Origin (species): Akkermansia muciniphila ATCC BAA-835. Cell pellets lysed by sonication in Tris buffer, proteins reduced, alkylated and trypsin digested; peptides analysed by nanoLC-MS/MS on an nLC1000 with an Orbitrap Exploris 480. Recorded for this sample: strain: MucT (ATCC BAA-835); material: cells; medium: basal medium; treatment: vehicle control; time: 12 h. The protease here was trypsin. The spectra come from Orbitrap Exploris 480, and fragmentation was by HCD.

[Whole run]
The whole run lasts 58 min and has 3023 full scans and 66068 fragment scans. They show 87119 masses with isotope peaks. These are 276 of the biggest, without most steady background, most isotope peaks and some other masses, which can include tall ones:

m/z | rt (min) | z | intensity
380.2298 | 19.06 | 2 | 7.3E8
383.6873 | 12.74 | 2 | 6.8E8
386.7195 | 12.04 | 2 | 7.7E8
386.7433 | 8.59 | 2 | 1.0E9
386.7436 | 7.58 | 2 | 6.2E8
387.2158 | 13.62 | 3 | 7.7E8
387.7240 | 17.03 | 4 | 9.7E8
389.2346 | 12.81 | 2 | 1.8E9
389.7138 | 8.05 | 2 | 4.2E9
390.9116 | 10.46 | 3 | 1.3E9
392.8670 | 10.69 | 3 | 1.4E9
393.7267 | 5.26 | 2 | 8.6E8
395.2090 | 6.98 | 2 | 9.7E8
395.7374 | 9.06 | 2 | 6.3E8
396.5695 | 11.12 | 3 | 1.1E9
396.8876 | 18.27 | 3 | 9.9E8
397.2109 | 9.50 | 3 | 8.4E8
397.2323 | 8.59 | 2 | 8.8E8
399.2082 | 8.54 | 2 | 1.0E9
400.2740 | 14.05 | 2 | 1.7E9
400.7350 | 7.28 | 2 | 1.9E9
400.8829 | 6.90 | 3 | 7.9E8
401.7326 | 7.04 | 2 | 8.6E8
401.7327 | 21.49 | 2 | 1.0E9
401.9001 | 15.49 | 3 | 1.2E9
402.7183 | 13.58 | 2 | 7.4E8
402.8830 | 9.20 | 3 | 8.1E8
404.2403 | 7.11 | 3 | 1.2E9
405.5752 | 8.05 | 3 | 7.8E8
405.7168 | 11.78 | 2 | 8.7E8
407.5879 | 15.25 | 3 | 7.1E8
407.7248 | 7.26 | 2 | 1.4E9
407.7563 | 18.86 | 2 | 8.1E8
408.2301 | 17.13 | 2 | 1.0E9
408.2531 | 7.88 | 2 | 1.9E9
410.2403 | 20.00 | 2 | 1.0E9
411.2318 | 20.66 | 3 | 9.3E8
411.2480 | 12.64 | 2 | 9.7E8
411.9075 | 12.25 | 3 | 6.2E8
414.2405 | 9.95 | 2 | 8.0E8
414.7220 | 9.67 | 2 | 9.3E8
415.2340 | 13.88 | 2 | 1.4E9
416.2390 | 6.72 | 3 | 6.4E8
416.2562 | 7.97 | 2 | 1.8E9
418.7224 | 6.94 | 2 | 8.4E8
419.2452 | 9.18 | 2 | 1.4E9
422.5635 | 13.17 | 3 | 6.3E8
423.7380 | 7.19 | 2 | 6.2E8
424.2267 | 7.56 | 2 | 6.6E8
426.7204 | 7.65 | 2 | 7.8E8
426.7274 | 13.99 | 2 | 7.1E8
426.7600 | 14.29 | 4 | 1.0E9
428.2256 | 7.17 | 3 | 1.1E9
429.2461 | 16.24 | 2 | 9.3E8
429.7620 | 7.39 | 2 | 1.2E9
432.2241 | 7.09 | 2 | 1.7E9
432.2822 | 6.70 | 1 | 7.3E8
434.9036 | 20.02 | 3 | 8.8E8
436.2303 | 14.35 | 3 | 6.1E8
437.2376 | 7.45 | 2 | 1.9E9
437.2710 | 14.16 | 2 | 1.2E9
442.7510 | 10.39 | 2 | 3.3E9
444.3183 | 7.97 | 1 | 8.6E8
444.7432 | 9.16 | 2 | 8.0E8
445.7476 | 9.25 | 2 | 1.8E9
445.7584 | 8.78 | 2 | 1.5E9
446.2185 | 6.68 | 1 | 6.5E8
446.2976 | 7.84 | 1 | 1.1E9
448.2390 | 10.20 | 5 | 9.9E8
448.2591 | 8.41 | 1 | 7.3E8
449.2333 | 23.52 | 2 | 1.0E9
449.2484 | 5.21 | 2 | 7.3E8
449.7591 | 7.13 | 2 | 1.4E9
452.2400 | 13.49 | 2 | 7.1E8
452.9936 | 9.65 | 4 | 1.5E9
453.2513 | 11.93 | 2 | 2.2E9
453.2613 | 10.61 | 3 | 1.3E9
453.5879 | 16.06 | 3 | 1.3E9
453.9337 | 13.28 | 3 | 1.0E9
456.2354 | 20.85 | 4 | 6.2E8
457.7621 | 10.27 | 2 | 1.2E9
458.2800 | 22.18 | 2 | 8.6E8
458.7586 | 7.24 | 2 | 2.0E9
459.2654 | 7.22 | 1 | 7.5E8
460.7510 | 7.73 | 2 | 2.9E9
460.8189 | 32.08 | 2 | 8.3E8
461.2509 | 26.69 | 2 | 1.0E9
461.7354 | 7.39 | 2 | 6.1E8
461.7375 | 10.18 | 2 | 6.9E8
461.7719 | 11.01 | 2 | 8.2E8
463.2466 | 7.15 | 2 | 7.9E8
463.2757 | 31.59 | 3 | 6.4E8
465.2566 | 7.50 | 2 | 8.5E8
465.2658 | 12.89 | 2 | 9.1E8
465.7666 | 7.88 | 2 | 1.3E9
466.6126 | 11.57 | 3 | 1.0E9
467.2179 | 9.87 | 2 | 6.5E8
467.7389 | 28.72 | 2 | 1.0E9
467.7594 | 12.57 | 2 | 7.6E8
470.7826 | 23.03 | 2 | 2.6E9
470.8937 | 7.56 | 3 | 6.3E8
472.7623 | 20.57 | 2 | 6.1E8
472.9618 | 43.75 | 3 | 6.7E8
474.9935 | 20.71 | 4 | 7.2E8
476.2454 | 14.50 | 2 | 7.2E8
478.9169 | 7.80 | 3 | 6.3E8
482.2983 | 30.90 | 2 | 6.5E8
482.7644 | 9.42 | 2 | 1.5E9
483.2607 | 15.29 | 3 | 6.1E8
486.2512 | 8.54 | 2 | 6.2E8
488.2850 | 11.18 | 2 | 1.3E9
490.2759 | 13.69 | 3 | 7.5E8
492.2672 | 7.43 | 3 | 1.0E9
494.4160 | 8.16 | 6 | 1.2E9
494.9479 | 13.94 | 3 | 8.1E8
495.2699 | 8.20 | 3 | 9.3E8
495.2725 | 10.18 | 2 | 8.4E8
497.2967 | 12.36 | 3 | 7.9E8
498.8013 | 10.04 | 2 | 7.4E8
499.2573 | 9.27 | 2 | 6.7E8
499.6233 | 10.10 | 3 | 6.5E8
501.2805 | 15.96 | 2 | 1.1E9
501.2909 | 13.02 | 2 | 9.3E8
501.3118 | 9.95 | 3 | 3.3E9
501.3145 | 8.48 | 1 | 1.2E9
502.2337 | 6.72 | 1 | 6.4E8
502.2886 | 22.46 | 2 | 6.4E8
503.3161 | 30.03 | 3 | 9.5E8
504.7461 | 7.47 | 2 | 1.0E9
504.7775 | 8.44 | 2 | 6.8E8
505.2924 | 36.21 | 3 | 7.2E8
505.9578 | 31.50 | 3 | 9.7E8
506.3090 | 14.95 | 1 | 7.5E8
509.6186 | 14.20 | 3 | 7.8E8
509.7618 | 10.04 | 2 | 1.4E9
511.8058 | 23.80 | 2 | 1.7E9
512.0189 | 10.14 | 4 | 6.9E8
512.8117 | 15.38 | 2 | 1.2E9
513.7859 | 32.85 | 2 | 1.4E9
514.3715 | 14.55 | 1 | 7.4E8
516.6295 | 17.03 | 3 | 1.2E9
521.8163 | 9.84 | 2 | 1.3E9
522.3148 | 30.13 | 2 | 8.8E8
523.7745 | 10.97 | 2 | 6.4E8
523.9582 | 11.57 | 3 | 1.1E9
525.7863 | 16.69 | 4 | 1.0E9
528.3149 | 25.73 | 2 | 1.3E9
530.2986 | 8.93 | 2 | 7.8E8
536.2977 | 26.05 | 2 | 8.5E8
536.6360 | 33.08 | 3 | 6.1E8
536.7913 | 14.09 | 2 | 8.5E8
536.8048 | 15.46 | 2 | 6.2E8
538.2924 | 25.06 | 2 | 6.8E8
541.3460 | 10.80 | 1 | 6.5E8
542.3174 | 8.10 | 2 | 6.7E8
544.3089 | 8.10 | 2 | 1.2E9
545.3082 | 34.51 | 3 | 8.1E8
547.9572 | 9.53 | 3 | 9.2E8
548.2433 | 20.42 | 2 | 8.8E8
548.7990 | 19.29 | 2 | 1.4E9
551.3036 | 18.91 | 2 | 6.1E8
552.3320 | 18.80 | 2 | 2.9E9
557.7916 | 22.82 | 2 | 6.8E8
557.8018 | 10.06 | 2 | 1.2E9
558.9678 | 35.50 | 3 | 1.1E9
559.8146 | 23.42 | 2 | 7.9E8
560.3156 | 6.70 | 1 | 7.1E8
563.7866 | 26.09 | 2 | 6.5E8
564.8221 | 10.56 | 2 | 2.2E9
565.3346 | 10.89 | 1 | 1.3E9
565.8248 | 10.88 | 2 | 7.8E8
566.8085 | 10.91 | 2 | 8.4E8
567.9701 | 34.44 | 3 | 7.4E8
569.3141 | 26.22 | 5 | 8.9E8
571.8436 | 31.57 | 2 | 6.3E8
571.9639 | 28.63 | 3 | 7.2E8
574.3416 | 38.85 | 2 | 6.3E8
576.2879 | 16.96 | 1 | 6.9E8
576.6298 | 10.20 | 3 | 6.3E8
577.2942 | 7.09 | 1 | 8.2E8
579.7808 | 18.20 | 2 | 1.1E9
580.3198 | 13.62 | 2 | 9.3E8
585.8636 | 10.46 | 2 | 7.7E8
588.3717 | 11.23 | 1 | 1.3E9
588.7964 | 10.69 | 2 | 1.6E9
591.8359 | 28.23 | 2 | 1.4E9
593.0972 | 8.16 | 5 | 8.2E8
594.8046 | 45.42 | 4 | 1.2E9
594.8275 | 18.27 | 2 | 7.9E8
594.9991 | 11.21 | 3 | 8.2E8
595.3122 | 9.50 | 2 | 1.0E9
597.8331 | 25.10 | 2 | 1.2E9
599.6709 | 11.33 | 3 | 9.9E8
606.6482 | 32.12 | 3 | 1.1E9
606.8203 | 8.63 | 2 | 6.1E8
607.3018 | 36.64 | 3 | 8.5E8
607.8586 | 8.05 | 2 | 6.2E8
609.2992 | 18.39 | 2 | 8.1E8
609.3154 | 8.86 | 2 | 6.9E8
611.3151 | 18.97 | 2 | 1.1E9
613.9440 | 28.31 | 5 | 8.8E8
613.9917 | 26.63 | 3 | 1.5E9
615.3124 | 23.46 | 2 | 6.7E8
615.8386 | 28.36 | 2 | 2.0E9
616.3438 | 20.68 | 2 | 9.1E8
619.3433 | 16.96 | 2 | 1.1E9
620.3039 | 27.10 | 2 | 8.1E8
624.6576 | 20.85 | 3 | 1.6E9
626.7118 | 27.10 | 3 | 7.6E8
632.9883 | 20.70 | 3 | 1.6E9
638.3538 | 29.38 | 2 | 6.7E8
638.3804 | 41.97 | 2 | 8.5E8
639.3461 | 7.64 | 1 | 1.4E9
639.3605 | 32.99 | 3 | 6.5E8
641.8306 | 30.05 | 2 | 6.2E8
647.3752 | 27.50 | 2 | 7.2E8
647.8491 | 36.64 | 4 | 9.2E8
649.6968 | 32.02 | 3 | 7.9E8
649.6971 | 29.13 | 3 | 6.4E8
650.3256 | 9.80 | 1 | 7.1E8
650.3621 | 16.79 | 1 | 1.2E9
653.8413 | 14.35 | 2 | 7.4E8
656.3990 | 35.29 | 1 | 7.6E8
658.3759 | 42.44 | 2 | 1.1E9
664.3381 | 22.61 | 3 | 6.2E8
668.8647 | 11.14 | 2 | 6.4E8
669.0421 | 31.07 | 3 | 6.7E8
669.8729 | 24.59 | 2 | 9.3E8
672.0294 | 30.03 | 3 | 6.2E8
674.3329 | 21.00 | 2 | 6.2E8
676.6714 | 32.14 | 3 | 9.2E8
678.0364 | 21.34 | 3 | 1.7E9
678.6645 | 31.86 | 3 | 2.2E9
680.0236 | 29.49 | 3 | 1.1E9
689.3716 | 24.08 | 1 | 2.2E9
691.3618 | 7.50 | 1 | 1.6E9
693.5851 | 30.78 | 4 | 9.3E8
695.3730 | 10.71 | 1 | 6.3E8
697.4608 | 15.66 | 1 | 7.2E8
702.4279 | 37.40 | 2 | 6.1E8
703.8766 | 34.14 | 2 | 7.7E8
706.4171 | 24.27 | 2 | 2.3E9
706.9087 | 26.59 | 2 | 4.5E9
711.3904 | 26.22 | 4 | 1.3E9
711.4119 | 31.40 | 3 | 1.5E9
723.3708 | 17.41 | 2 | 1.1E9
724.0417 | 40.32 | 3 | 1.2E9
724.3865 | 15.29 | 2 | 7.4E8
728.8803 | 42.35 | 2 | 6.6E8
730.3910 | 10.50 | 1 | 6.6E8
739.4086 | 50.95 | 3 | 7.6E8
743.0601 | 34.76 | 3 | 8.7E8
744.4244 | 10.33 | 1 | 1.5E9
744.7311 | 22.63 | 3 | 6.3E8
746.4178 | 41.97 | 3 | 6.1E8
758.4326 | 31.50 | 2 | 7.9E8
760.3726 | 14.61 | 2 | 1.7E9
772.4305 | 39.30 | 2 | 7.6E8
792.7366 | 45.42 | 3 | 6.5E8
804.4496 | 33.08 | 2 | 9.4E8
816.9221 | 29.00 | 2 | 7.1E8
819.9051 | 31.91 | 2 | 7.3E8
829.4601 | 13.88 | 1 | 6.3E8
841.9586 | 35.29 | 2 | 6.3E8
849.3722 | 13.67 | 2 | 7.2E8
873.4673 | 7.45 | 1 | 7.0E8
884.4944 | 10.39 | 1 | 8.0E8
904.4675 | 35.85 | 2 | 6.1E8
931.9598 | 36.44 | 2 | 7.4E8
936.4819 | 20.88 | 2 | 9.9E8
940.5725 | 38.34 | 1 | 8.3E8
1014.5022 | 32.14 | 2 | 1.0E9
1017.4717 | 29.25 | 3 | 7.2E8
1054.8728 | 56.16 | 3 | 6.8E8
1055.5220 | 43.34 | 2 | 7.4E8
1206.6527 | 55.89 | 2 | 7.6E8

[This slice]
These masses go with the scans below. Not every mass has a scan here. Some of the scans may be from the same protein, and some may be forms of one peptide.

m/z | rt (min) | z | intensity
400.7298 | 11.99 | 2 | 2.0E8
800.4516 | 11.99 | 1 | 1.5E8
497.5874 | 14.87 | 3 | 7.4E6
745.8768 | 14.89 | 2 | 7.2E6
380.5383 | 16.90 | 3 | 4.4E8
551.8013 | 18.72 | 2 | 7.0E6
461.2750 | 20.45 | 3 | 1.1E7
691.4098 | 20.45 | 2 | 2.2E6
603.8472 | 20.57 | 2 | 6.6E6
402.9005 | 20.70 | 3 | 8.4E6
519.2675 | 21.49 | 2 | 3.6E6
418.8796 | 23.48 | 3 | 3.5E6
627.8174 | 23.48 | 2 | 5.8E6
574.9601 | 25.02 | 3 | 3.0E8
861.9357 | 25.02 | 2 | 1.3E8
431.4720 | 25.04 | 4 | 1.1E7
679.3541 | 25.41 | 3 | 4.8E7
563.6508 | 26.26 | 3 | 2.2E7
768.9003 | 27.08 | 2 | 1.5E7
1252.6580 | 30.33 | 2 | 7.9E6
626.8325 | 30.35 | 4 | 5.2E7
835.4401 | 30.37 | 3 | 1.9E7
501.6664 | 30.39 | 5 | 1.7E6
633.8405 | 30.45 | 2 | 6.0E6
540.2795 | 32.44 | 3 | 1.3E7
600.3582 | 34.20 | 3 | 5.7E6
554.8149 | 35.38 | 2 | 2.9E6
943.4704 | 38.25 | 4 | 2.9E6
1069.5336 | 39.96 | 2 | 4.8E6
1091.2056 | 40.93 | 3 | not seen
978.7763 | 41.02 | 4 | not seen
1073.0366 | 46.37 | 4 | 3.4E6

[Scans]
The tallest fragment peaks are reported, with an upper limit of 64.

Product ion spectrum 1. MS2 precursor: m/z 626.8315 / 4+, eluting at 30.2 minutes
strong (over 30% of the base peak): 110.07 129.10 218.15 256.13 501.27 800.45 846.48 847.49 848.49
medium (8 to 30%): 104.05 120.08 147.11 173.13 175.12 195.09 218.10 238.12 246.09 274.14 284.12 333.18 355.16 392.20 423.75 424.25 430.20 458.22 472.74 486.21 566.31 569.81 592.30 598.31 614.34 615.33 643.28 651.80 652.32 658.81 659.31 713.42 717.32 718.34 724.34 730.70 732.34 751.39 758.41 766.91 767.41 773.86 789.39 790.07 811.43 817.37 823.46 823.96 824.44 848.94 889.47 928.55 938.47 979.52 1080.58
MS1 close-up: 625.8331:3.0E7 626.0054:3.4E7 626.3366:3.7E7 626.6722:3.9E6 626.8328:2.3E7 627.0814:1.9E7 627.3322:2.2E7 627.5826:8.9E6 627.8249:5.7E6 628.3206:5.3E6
Ion assignments: y1 +K (147.11); y2 +A (218.15); y3 +D (333.18); y5 +PA (501.27); y7 +VI (713.42); y8 +S (800.45); y9 +K (928.55); y15 2+ (823.46); b2 +HG (195.09); b5 +AGY (486.21); b8 2+ +KNM (430.20); b12 2+ (658.81); b13 2+ +F (732.34); y1-H2O (129.10); y14-NH3 2+ (758.41); a5 (458.22); PAD internal (284.12); PADA internal (355.16); immonium M (104.05); immonium H (110.07); immonium F (120.08); b12 2+ iso1 (659.31); y15 2+ iso1 (823.96)
Candidate: HGAGYKNMLQSEFIKSVIPADAK 99%

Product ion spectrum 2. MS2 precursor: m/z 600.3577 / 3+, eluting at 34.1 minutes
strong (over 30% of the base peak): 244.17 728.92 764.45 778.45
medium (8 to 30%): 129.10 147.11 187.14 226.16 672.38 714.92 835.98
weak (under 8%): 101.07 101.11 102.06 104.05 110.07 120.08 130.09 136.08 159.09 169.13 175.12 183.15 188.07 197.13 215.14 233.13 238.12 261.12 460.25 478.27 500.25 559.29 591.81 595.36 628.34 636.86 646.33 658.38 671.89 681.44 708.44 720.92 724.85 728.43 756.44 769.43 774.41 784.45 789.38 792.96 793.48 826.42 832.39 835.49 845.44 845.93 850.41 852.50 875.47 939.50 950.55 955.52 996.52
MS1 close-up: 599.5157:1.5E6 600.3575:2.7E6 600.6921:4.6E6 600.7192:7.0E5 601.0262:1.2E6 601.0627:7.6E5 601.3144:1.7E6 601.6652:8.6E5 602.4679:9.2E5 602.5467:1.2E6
Ion assignments: y1 +K (147.11); y2 +P (244.17); y13 2+ (792.96); b2 +TI (215.14); b7 (875.47); b10 2+ +RIQ (636.86); b11 2+ +A (672.38); b12 2+ +L (728.92); b13 2+ +V (778.45); y1-H2O (129.10); y1-NH3 (130.09); y2-H2O (226.16); y13-NH3 2+ (784.45); b2-H2O (197.13); b10-NH3 2+ (628.34); a2 (187.14); immonium Q (101.07); immonium K (101.11); immonium E (102.06); immonium F (120.08)
Candidate: TIELFRDRIQALVPK 99%

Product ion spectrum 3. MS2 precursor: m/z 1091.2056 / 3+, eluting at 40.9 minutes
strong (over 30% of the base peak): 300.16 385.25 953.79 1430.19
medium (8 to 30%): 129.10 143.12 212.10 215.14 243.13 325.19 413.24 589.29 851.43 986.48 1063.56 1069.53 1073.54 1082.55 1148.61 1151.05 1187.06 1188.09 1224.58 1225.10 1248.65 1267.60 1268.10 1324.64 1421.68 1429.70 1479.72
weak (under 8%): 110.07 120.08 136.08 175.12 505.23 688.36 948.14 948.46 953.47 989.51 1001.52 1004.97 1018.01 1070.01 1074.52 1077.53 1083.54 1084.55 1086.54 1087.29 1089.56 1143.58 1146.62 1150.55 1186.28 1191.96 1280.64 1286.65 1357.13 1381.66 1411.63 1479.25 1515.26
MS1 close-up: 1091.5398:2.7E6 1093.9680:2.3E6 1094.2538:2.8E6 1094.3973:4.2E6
Ion assignments: nothing assigned
Candidate: unassigned

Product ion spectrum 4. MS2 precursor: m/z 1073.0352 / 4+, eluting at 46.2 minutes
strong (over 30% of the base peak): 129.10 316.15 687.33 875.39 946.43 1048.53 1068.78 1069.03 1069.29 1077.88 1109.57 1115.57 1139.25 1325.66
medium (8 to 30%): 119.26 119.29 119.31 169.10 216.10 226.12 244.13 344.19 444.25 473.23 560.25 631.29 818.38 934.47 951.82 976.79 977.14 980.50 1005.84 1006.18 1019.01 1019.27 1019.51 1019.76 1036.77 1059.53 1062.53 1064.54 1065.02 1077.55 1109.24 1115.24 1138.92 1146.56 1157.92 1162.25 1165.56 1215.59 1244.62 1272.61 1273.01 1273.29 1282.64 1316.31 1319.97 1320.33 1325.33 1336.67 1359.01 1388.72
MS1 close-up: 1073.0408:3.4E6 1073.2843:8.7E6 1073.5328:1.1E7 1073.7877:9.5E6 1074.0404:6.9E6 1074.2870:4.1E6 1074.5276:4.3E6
Ion assignments: nothing assigned
Candidate: no peptide assigned

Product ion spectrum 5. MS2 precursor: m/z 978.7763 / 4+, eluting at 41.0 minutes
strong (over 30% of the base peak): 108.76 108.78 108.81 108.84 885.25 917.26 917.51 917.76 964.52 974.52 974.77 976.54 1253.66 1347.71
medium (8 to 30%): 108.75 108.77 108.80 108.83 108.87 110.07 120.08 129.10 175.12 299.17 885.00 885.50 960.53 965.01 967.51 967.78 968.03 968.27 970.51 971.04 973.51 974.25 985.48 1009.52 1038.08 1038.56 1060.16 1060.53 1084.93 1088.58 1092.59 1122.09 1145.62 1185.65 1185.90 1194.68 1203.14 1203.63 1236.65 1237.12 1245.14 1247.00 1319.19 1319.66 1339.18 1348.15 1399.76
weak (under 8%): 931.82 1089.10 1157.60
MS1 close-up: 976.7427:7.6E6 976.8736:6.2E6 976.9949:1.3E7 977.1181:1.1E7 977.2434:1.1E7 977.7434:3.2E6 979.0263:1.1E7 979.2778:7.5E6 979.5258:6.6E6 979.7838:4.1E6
Ion assignments: nothing assigned
Candidate: unassigned

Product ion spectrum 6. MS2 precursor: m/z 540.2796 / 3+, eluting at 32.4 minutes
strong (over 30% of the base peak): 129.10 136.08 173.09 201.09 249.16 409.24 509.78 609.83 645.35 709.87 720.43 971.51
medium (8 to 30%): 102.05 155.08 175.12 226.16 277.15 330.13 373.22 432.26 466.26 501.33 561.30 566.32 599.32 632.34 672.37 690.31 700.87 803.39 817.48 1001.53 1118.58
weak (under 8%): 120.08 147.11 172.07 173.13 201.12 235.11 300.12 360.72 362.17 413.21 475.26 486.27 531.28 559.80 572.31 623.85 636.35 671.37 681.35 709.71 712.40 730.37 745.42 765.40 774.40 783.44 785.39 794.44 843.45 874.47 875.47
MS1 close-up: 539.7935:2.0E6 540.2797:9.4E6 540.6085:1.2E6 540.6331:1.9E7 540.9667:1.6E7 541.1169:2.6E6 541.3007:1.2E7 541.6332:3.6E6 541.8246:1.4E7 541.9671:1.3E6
Ion assignments: y1 +R (175.12); y4 +RVA (501.33); y8 2+ (466.26); y9 2+ +S (509.78); y10 2+ +I (566.32); y11 2+ +S (609.83); y12 2+ +A (645.35); y13 2+ +E (709.87); y14 2+ +E (774.40); b2 +AE (201.09); b3 +E (330.13); y5-NH3 (599.32); y6-NH3 (730.37); y7-NH3 (843.45); y12-H2O 2+ (636.35); y13-H2O 2+ (700.87); y14-H2O 2+ (765.40); a2 (173.09); SI-CO internal (173.13); SI internal (201.12); immonium E (102.05)
Candidate: AEEASISALMDRVAR 99%
Another precursor seems to contribute: IYPKFPELAEGLSR, 3+, precursor 540.63. Ions: b2 (277.15); y4 (432.26); y5 (561.30); y6 (632.34); y7 (745.42); y8 (874.47); b7 (875.47); y9 (971.51); y10 (1118.58)

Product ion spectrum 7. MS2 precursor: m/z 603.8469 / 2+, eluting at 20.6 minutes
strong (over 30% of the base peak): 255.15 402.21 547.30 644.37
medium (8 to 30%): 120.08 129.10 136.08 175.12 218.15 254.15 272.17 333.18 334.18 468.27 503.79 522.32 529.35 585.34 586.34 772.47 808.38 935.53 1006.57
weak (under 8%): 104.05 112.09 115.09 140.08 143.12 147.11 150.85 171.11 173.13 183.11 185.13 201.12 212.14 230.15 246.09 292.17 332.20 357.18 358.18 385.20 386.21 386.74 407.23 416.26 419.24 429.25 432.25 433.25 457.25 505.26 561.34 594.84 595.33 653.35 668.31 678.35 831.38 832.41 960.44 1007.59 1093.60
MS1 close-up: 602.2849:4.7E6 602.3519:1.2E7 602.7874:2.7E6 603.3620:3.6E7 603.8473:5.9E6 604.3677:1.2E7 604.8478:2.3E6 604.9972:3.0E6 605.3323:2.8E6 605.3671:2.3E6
Ion assignments: y1 +R (175.12); y4 +AAV (416.26); y5 +L (529.35); y6 +D (644.37); y7 +K (772.47); y7 2+ (386.74); y8 +Y (935.53); y8 2+ (468.27); y9 +A (1006.57); y9 2+ (503.79); y10 +S (1093.60); y10 2+ (547.30); b2 +IS (201.12); b6 (678.35); b2-H2O (183.11); b3-H2O (254.15); a2 (173.13); p-H2O 2+ (594.84); p-NH3 2+ (595.33); immonium R-NH3 (112.09); immonium Y (136.08)
Candidate: ISAYKDLAAVR 99%

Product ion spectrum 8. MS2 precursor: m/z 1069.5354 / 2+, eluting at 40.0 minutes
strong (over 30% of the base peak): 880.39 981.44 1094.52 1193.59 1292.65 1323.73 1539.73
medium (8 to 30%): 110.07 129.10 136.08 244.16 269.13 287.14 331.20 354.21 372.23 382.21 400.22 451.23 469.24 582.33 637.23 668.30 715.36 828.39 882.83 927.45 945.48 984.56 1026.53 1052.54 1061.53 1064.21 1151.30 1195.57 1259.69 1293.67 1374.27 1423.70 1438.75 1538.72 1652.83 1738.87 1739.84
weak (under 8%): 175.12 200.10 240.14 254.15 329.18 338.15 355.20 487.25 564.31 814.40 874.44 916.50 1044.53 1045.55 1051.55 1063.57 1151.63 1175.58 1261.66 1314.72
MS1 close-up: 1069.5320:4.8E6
Ion assignments: y2 +PK (244.16); y3 +S (331.20); y5 +C(pam)Y (668.30); y7 +PD (880.39); y8 +T (981.44); y9 +L (1094.52); y10 +V (1193.59); y11 +V (1292.65); y12 +M (1423.70); y13 +D (1538.72); b3 +AAG (200.10); b4 +S (287.14); b5 +L (400.22); b6 +S (487.25); b8 +ID (715.36); b10 +MV (945.48); b11 +V (1044.53); y1-H2O (129.10); y10-H2O (1175.58); b4-H2O (269.13); b5-H2O (382.21); b6-H2O (469.24); b7-H2O (582.33); b9-H2O (828.39); b10-H2O (927.45); b11-H2O (1026.53); a5 (372.23); AGSL internal (329.18); PDC(pam)YS internal (637.23); immonium Y (136.08); y13 iso1 (1539.73)
Candidate: AAGSLSIDMVVLTPDC(pam)YSPK 75%

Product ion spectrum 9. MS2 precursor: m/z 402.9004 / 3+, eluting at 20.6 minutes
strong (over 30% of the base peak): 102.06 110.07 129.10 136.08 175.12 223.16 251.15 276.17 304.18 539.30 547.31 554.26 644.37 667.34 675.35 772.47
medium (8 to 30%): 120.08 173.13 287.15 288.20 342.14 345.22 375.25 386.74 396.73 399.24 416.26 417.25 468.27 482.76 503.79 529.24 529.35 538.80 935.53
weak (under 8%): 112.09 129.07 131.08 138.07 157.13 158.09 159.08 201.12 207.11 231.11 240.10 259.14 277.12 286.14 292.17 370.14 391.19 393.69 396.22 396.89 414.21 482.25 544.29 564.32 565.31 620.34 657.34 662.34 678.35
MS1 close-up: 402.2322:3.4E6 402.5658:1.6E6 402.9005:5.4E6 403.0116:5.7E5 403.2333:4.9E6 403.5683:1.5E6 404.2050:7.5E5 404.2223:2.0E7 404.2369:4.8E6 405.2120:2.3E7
Same neutral mass as scan 7, in a different charge state and at about the same time. The peaks in common include scan 7's y5, y6, y7, y7 2+, y8, y8 2+, y9 2+ and y10 2+.
Ion assignments: y1 +R (175.12); y3 +AV (345.22); y4 +A (416.26); y5 +L (529.35); y6 +D (644.37); y7 +K (772.47); y7 2+ (386.74); y8 +Y (935.53); y8 2+ (468.27); y9 2+ +A (503.79); y10 2+ +S (547.31); b2 +IS (201.12); y1-NH3 (158.09); y4-NH3 (399.24); a2 (173.13); immonium R-NH3 (112.09); immonium Y (136.08)
Candidate: ISAYKDLAAVR 99%

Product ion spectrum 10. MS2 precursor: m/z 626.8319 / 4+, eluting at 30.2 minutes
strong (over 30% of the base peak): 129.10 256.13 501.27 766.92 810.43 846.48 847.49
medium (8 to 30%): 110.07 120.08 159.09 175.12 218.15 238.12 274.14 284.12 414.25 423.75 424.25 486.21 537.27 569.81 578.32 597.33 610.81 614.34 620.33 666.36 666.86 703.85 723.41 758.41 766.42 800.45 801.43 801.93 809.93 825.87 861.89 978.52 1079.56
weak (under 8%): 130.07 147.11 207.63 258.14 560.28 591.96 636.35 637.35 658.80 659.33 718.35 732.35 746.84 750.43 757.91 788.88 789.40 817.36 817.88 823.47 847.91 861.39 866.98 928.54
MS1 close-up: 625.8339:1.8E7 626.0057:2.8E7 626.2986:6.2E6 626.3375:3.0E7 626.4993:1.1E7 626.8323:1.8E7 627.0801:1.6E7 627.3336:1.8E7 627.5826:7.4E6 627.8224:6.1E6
Same precursor as scan 1 and at about the same time. The peaks in common include that scan's b12 2+, b13 2+, y1, y2, y5, y8, y9 and y15 2+.
Ion assignments: y1 +K (147.11); y2 +A (218.15); y5 +PAD (501.27); y6 +I (614.34); y8 +SV (800.45); y9 +K (928.54); y14 2+ (766.92); y15 2+ +L (823.47); b5 (486.21); b12 2+ (658.80); b13 2+ +F (732.35); b14 2+ +I (788.88); y1-H2O (129.10); y6-NH3 (597.33); y14-H2O 2+ (757.91); y14-NH3 2+ (758.41); PAD internal (284.12); immonium H (110.07); immonium F (120.08)
Candidate: HGAGYKNMLQSEFIKSVIPADAK 99%

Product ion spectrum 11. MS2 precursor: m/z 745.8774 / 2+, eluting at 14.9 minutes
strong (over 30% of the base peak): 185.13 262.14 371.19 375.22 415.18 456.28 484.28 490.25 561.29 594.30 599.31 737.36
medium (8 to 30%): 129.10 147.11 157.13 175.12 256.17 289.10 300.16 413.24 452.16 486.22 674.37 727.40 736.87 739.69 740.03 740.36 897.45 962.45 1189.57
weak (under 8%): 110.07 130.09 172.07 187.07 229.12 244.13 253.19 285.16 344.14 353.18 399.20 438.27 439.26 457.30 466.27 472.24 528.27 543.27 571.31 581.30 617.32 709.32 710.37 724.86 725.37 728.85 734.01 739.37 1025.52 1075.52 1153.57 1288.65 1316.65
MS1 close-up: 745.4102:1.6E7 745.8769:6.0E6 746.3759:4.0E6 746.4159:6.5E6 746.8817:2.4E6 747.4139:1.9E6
Ion assignments: y1 +R (175.12); y4 +QQY (594.30); y5 +D (709.32); b2 +NG (172.07); b3 +L (285.16); b4 +N (399.20); b8 (897.45); b9 +Q (1025.52); b10 +Q (1153.57); y7-NH3 (962.45); y8-NH3 (1075.52); y9-NH3 (1189.57); p-H2O 2+ (736.87); p-NH3 2+ (737.36)
Candidate: NGLNINRDQQYR 99%

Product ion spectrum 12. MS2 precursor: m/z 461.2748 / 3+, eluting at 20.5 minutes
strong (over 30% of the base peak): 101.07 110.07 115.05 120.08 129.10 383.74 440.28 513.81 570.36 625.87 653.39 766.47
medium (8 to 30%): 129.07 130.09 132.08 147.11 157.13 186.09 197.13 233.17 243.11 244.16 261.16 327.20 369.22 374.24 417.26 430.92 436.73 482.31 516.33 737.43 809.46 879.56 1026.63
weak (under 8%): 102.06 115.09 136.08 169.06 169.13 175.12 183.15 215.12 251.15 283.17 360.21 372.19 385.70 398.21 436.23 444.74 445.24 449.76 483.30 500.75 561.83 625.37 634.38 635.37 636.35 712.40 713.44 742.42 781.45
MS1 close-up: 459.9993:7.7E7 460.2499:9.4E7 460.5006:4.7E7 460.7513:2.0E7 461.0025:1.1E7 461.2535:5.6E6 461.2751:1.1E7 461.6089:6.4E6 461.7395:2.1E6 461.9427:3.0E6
Ion assignments: y1 +K (147.11); y4 +NRV (516.33); y5 +H (653.39); y5 2+ (327.20); y6 +L (766.47); y6 2+ (383.74); y7 +L (879.56); y7 2+ (440.28); y8 +F (1026.63); y8 2+ (513.81); y9 2+ +I (570.36); y10 2+ +Q (634.38); b2 +GG (115.05); b3 +Q (243.11); y1-H2O (129.10); y1-NH3 (130.09); y10-NH3 2+ (625.87); b7-NH3 (712.40); a3 (215.12); GQ internal (186.09); IF-CO internal (233.17); LH internal (251.15); IF internal (261.16); IFL internal (374.24); immonium Q (101.07); immonium H (110.07); immonium F (120.08)
Candidate: GGQIFLLHNRVK 99%

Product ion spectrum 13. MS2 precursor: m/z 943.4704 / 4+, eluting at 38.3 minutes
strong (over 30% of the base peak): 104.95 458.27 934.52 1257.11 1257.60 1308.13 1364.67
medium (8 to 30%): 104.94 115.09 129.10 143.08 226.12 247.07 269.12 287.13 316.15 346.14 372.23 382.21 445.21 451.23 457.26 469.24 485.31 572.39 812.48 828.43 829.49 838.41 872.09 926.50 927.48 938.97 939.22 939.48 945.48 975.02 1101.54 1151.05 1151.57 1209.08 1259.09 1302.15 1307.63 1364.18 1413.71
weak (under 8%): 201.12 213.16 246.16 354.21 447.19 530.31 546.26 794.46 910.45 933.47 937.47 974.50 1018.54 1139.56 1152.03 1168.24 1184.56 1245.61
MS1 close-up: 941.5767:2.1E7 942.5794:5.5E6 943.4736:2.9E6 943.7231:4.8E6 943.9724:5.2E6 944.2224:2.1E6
Ion assignments: y17 2+ (974.50); y20 2+ +CYS (1151.05); y22 2+ +PD (1257.11); y22 3+ (838.41); y23 2+ +T (1307.63); y23 3+ (872.09); y24 2+ +L (1364.18); y25 2+ +V (1413.71); b2 +AA (143.08); b4 +GS (287.13); b10 (945.48); y1-H2O (129.10); b4-H2O (269.12); b5-H2O (382.21); b6-H2O (469.24); b25-NH3 2+ (1259.09); a2 (115.09); p-H2O 4+ (938.97); p-NH3 4+ (939.22); SID internal (316.15); DMV internal (346.14); SIDM internal (447.19); p-NH3 4+ iso1 (939.48); y22 2+ iso1 (1257.60); y23 2+ iso1 (1308.13); y24 2+ iso1 (1364.67)
Candidate: AAGSLSIDMVVLTPDCYSPKHGAGYKNMLQSEFIK 60%

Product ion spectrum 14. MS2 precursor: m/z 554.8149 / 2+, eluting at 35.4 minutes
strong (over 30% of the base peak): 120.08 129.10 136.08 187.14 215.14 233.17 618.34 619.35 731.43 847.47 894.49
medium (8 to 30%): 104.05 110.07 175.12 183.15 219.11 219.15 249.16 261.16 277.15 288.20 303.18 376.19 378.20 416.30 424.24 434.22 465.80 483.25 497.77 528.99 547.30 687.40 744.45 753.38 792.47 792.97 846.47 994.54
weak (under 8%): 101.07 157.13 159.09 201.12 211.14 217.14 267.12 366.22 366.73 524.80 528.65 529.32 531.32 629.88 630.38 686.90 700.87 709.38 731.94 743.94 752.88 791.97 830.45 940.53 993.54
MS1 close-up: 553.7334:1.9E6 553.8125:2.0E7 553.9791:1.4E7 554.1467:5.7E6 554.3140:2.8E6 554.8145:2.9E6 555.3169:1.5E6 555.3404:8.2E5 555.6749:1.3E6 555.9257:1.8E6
Ion assignments: y1 +R (175.12); y3 +GA (303.18); y4 +M (434.22); y5 +L (547.30); y6 +A (618.34); y7 +I (731.43); y8 +Y (894.49); b2 +TL (215.14); b3 +Y (378.20); a2 (187.14); LY-CO internal (249.16); LY internal (277.15); immonium M (104.05); immonium Y (136.08)
Candidate: TLYIALMGAR 99%

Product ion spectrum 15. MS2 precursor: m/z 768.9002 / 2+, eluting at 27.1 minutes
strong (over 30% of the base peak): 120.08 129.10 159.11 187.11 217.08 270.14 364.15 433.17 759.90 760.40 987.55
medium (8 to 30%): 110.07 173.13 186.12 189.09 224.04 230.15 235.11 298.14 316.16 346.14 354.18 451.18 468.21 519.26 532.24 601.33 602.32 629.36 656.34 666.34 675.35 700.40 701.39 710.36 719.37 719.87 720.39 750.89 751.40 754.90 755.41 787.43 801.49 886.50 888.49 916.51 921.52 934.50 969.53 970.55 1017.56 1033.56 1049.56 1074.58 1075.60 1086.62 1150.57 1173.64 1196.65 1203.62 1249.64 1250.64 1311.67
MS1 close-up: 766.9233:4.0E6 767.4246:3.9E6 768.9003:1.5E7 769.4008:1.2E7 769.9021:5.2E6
Ion assignments: nothing assigned
Candidate: no confident match

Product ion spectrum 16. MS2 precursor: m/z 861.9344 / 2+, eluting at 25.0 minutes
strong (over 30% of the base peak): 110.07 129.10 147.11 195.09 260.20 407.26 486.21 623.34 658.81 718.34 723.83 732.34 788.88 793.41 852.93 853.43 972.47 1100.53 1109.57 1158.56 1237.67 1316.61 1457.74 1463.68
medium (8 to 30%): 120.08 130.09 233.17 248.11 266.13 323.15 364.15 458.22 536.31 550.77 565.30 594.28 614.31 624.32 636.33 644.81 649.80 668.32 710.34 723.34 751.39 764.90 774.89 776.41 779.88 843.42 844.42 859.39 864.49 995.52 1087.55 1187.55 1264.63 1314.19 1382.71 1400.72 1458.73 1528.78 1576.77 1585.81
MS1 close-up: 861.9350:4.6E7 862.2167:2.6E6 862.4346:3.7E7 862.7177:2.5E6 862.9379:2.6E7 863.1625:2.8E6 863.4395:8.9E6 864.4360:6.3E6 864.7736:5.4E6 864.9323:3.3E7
Relative to scan 1, the neutral mass is about 781.44 Da lighter. Shared peaks include scan 1's b2, b5, b12 2+, b13 2+ and y1.
Ion assignments: y1 +K (147.11); y2 +I (260.20); y3 +F (407.26); y4 +E (536.31); y5 +S (623.34); y6 +Q (751.39); y7 +L (864.49); y8 +M (995.52); y9 +N (1109.57); y10 +K (1237.67); y11 +Y (1400.72); y12 +G (1457.74); y13 +A (1528.78); y13 2+ (764.90); y14 +G (1585.81); y14 2+ (793.41); b2 +HG (195.09); b3 +A (266.13); b4 +G (323.15); b5 +Y (486.21); b6 +K (614.31); b8 +NM (859.39); b9 +L (972.47); b10 +Q (1100.53); b10 2+ (550.77); b11 +S (1187.55); b11 2+ (594.28); b12 +E (1316.61); b12 2+ (658.81); b13 +F (1463.68); b13 2+ (732.34); b14 +I (1576.77); b14 2+ (788.88); y1-H2O (129.10); y1-NH3 (130.09); y11-H2O (1382.71); b3-H2O (248.11); b7-H2O (710.34); b12-H2O 2+ (649.80); b13-H2O 2+ (723.34); b13-NH3 2+ (723.83); b14-H2O 2+ (779.88); a5 (458.22); p-H2O 2+ (852.93); p-NH3 2+ (853.43); SEF internal (364.15); immonium H (110.07); immonium F (120.08)
Candidate: HGAGYKNMLQSEFIK 99%

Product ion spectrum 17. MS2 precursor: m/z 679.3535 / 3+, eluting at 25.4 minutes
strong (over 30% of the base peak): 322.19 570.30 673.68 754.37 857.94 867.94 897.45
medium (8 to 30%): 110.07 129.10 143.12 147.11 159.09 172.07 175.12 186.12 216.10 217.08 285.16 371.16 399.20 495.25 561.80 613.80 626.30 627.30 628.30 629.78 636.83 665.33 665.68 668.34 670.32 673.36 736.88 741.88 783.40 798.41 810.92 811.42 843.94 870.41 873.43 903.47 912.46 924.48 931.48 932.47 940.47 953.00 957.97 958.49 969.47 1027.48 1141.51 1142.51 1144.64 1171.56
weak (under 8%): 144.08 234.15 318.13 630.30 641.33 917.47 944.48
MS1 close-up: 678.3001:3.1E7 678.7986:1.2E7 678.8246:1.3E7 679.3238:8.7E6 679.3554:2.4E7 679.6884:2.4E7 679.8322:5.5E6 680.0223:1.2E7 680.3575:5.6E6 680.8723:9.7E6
Compared with scan 11, this peptide measures about 545.30 Da heavier. Shared peaks include scan 11's b2, b3, b4, b8 and y1.
Ion assignments: y1 +R (175.12); y2 +F (322.19); y8 2+ (570.30); b2 +NG (172.07); b3 +L (285.16); b4 +N (399.20); b8 (897.45); b12 2+ (736.88); b14 2+ +IE (857.94); y11-NH3 2+ (754.37); y12-NH3 2+ (810.92); y13-NH3 2+ (867.94); y14-NH3 2+ (924.48); b5-NH3 (495.25); a2 (144.08); p-NH3 3+ (673.68); y12-NH3 2+ iso1 (811.42)
Candidate: NGLNINRDQQYRIEFR 90%

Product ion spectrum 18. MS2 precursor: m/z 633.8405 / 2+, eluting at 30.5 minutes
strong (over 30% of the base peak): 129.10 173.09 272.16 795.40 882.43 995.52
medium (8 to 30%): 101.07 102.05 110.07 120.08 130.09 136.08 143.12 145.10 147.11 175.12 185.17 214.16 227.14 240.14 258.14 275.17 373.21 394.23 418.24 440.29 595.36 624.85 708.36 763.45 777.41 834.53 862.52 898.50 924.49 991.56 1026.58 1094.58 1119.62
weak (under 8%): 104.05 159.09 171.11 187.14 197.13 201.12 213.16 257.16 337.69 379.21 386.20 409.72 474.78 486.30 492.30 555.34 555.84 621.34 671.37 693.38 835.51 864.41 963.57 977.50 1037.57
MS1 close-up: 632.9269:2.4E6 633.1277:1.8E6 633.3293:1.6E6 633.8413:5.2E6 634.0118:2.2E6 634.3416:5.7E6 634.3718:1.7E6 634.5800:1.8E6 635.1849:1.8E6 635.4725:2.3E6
Ion assignments: y1 +R (175.12); y3 +FG (379.21); y4 +L (492.30); y5 +E (621.34); y6 +S (708.36); y7 +S (795.40); y8 +S (882.43); y9 +L (995.52); y10 +V (1094.58); b2 +TA (173.09); b3 +V (272.16); y9-H2O (977.50); a2 (145.10); AV-CO internal (143.12); AV internal (171.11); VL-CO internal (185.17); LS internal (201.12); VL internal (213.16); immonium E (102.05); immonium F (120.08)
Candidate: TAVLSSSELFGR 99%

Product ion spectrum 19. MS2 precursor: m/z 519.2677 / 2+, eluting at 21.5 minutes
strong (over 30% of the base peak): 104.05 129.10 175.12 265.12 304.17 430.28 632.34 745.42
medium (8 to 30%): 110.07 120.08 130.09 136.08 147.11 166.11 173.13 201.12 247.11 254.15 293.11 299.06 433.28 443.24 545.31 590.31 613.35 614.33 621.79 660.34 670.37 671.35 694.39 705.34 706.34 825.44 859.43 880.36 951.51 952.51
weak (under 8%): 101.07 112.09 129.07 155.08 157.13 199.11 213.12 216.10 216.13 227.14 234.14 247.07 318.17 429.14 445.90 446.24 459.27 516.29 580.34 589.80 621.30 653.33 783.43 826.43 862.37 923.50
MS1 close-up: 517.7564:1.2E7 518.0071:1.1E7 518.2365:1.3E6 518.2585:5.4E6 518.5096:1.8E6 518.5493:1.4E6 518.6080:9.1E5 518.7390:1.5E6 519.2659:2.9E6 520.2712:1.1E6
Ion assignments: y1 +R (175.12); y4 +AAL (430.28); y5 +D (545.31); y6 +S (632.34); y7 +I (745.42); b2 +EY (293.11); y6-H2O (614.33); y8-NH3 2+ (446.24); a2 (265.12); immonium R-NH3 (112.09); immonium Y (136.08)
Candidate: EYISDAALR 99%

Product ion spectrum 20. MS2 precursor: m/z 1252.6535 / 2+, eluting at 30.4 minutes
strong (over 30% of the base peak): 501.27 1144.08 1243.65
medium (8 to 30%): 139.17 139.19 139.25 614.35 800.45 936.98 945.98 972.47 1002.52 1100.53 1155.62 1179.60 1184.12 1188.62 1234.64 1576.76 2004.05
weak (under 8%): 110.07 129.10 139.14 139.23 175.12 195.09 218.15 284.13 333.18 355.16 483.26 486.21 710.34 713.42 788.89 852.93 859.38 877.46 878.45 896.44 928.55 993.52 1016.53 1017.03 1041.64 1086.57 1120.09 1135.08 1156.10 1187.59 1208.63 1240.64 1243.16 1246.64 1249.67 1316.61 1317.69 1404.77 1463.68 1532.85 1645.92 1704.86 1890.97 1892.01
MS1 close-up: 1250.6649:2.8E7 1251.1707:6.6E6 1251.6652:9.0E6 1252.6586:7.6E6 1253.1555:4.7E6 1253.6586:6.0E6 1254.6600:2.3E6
Same neutral mass as scan 1, in a different charge state and at about the same time. The peaks in common include that scan's b2, b5, y2, y3, y5, y7, y8 and y9.
Ion assignments: y2 +AK (218.15); y3 +D (333.18); y5 +PA (501.27); y6 +I (614.35); y7 +V (713.42); y8 +S (800.45); y9 +K (928.55); y10 +I (1041.64); y13 +SEF (1404.77); y14 +Q (1532.85); y15 +L (1645.92); y20 2+ (1120.09); y21 2+ +A (1155.62); y22 2+ +G (1184.12); b2 +HG (195.09); b5 +AGY (486.21); b8 +KNM (859.38); b9 +L (972.47); b10 +Q (1100.53); b12 +SE (1316.61); b13 +F (1463.68); b14 +I (1576.76); b14 2+ (788.89); b15 +K (1704.86); b15 2+ (852.93); b16 2+ +S (896.44); b17 +V (1890.97); b17 2+ (945.98); b18 +I (2004.05); b18 2+ (1002.52); b20 2+ +PA (1086.57); b21 2+ +D (1144.08); b22 2+ +A (1179.60); y1-H2O (129.10); y5-H2O (483.26); b7-H2O (710.34); b17-H2O 2+ (936.98); b18-H2O 2+ (993.52); b21-H2O 2+ (1135.08); p-H2O 2+ (1243.65); PAD internal (284.13); PADA internal (355.16); immonium H (110.07)
Candidate: HGAGYKNMLQSEFIKSVIPADAK 99%

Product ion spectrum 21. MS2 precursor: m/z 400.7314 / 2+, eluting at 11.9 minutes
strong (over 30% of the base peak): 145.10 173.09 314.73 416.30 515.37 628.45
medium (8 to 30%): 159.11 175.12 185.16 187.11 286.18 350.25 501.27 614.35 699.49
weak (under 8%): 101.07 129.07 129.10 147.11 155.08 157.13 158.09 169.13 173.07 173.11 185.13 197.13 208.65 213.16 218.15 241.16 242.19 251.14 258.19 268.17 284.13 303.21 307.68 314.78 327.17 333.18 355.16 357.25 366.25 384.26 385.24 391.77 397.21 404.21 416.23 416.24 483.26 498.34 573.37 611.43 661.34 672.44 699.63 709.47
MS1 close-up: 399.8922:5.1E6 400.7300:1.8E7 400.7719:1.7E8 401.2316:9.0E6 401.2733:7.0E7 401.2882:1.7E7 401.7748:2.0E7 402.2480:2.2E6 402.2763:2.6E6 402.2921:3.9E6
Against scan 20, this peptide measures about 1703.84 Da lighter. Recurring here: scan 20's y2, y3, y5 and y6.
Ion assignments: y1 +K (147.11); y2 +A (218.15); y3 +D (333.18); y4 +A (404.21); y5 +P (501.27); y5 2+ (251.14); y6 +I (614.35); y6 2+ (307.68); b2 +SV (187.11); y1-H2O (129.10); y5-H2O (483.26); a2 (159.11)
Candidate: SVIPADAK 90%

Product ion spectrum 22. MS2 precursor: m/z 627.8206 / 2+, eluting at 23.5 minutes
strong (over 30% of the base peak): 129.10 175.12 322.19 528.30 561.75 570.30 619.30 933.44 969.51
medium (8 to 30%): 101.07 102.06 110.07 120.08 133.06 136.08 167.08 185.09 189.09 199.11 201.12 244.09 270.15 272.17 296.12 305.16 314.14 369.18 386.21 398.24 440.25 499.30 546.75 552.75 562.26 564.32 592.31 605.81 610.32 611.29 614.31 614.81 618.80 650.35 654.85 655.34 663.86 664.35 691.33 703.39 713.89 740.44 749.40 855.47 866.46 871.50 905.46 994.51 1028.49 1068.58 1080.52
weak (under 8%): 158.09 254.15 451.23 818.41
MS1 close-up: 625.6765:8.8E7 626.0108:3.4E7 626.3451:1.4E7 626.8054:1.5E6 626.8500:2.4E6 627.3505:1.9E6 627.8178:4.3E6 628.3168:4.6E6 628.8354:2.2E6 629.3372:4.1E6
Relative to scan 17, this peptide measures about 781.41 Da lighter. Recurring here: that scan's y1, y2 and y8 2+.
Ion assignments: y1 +R (175.12); y2 +F (322.19); y3 +E (451.23); y4 +I (564.32); y8 2+ (570.30); b2 +DQ (244.09); b5 +QYR (691.33); b7 +IE (933.44); b8 +F (1080.52); y1-NH3 (158.09); y2-NH3 (305.16); y5-NH3 (703.39); y6-NH3 (866.46); y7-NH3 (994.51); p-NH3 2+ (619.30); immonium Q (101.07); immonium E (102.06); immonium F (120.08); immonium Y (136.08)
Candidate: DQQYRIEFR 90%

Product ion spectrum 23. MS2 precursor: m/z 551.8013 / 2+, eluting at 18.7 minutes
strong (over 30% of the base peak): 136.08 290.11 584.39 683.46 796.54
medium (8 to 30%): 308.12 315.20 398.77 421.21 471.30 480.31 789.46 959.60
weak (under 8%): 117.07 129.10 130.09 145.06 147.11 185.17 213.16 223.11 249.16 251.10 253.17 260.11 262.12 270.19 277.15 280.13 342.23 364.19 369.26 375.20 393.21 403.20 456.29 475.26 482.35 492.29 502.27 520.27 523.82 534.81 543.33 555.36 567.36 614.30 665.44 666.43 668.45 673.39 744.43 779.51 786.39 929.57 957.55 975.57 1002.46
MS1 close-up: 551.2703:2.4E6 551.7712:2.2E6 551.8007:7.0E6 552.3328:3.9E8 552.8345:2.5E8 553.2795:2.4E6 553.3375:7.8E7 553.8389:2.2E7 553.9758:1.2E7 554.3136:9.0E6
Ion assignments: y1 +K (147.11); y6 (673.39); y7 +A (744.43); b3 +GVC (260.11); y1-NH3 (130.09); a2 (129.10)
Candidate: GVCVATSIQPK 90%
Another precursor seems to contribute: GSYLVIRPAK, 2+, precursor 552.33. Ions: b2 (145.06); b3 (308.12); y3 (315.20); b4 (421.21); y4 (471.30); b5 (520.27); y5 (584.39); y6 (683.46); b7 (789.46); y7 (796.54); b9 (957.55); y8 (959.60)

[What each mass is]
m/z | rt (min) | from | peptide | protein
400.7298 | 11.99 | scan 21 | SVIPADAK | Transcriptional regulator, DeoR family (B2UNT6)
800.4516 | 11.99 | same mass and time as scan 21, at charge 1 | SVIPADAK | Transcriptional regulator, DeoR family (B2UNT6)
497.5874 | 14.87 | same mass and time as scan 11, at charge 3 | NGLNINRDQQYR | Uncharacterized protein (B2UQR1)
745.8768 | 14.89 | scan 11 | NGLNINRDQQYR | Uncharacterized protein (B2UQR1)
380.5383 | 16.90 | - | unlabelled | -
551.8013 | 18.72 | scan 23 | GVCVATSIQPK | Uncharacterized protein (B2UQR1)
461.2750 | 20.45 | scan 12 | GGQIFLLHNRVK | mfd
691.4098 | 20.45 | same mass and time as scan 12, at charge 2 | GGQIFLLHNRVK | mfd
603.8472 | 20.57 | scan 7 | ISAYKDLAAVR | mfd
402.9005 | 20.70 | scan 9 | ISAYKDLAAVR | mfd
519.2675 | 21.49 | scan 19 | EYISDAALR | mfd
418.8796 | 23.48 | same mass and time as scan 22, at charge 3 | DQQYRIEFR | Uncharacterized protein (B2UQR1)
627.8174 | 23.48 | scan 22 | DQQYRIEFR | Uncharacterized protein (B2UQR1)
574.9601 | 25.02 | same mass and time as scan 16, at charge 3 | HGAGYKNMLQSEFIK | Transcriptional regulator, DeoR family (B2UNT6)
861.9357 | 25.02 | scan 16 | HGAGYKNMLQSEFIK | Transcriptional regulator, DeoR family (B2UNT6)
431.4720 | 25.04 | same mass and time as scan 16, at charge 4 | HGAGYKNMLQSEFIK | Transcriptional regulator, DeoR family (B2UNT6)
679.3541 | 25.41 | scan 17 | NGLNINRDQQYRIEFR | Uncharacterized protein (B2UQR1)
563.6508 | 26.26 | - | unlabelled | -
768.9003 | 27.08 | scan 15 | unlabelled | -
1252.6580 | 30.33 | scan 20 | HGAGYKNMLQSEFIKSVIPADAK | Transcriptional regulator, DeoR family (B2UNT6)
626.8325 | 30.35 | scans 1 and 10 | HGAGYKNMLQSEFIKSVIPADAK | Transcriptional regulator, DeoR family (B2UNT6)
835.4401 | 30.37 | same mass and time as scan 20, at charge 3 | HGAGYKNMLQSEFIKSVIPADAK | Transcriptional regulator, DeoR family (B2UNT6)
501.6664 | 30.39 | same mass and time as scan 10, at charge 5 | HGAGYKNMLQSEFIKSVIPADAK | Transcriptional regulator, DeoR family (B2UNT6)
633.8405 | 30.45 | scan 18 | TAVLSSSELFGR | mfd
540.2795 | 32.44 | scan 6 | AEEASISALMDRVAR | mfd
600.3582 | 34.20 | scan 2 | TIELFRDRIQALVPK | mfd
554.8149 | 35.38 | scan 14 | TLYIALMGAR | mfd
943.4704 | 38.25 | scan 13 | AAGSLSIDMVVLTPDCYSPKHGAGYKNMLQSEFIK (uncertain) | Transcriptional regulator, DeoR family (B2UNT6), if the peptide is right
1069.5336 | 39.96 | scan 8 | AAGSLSIDMVVLTPDC(pam)YSPK (uncertain) | Transcriptional regulator, DeoR family (B2UNT6), if the peptide is right
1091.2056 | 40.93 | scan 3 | unlabelled | -
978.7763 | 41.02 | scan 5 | unlabelled | -
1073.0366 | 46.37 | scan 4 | unlabelled | -

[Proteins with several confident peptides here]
- Scans 1, 10, 16, 20 and 21: 3 peptides of Transcriptional regulator, DeoR family (Amuc_0468, B2UNT6). These scans cover residues 176-198 of its 249 residues. Scans 8 and 13 may belong here too.
- Scans 2, 6, 7, 9, 12, 14, 18 and 19: 7 peptides of Transcription-repair-coupling factor (mfd, A0AAX0WQL0). These scans cover residues 2-16, 364-375, 686-695, 733-759 and 951-970 of its 1058 residues.
- Scans 11, 17, 22 and 23: 4 peptides of Uncharacterized protein (Amuc_0964, B2UQR1). These scans cover residues 108-123 and 133-143 of its 143 residues.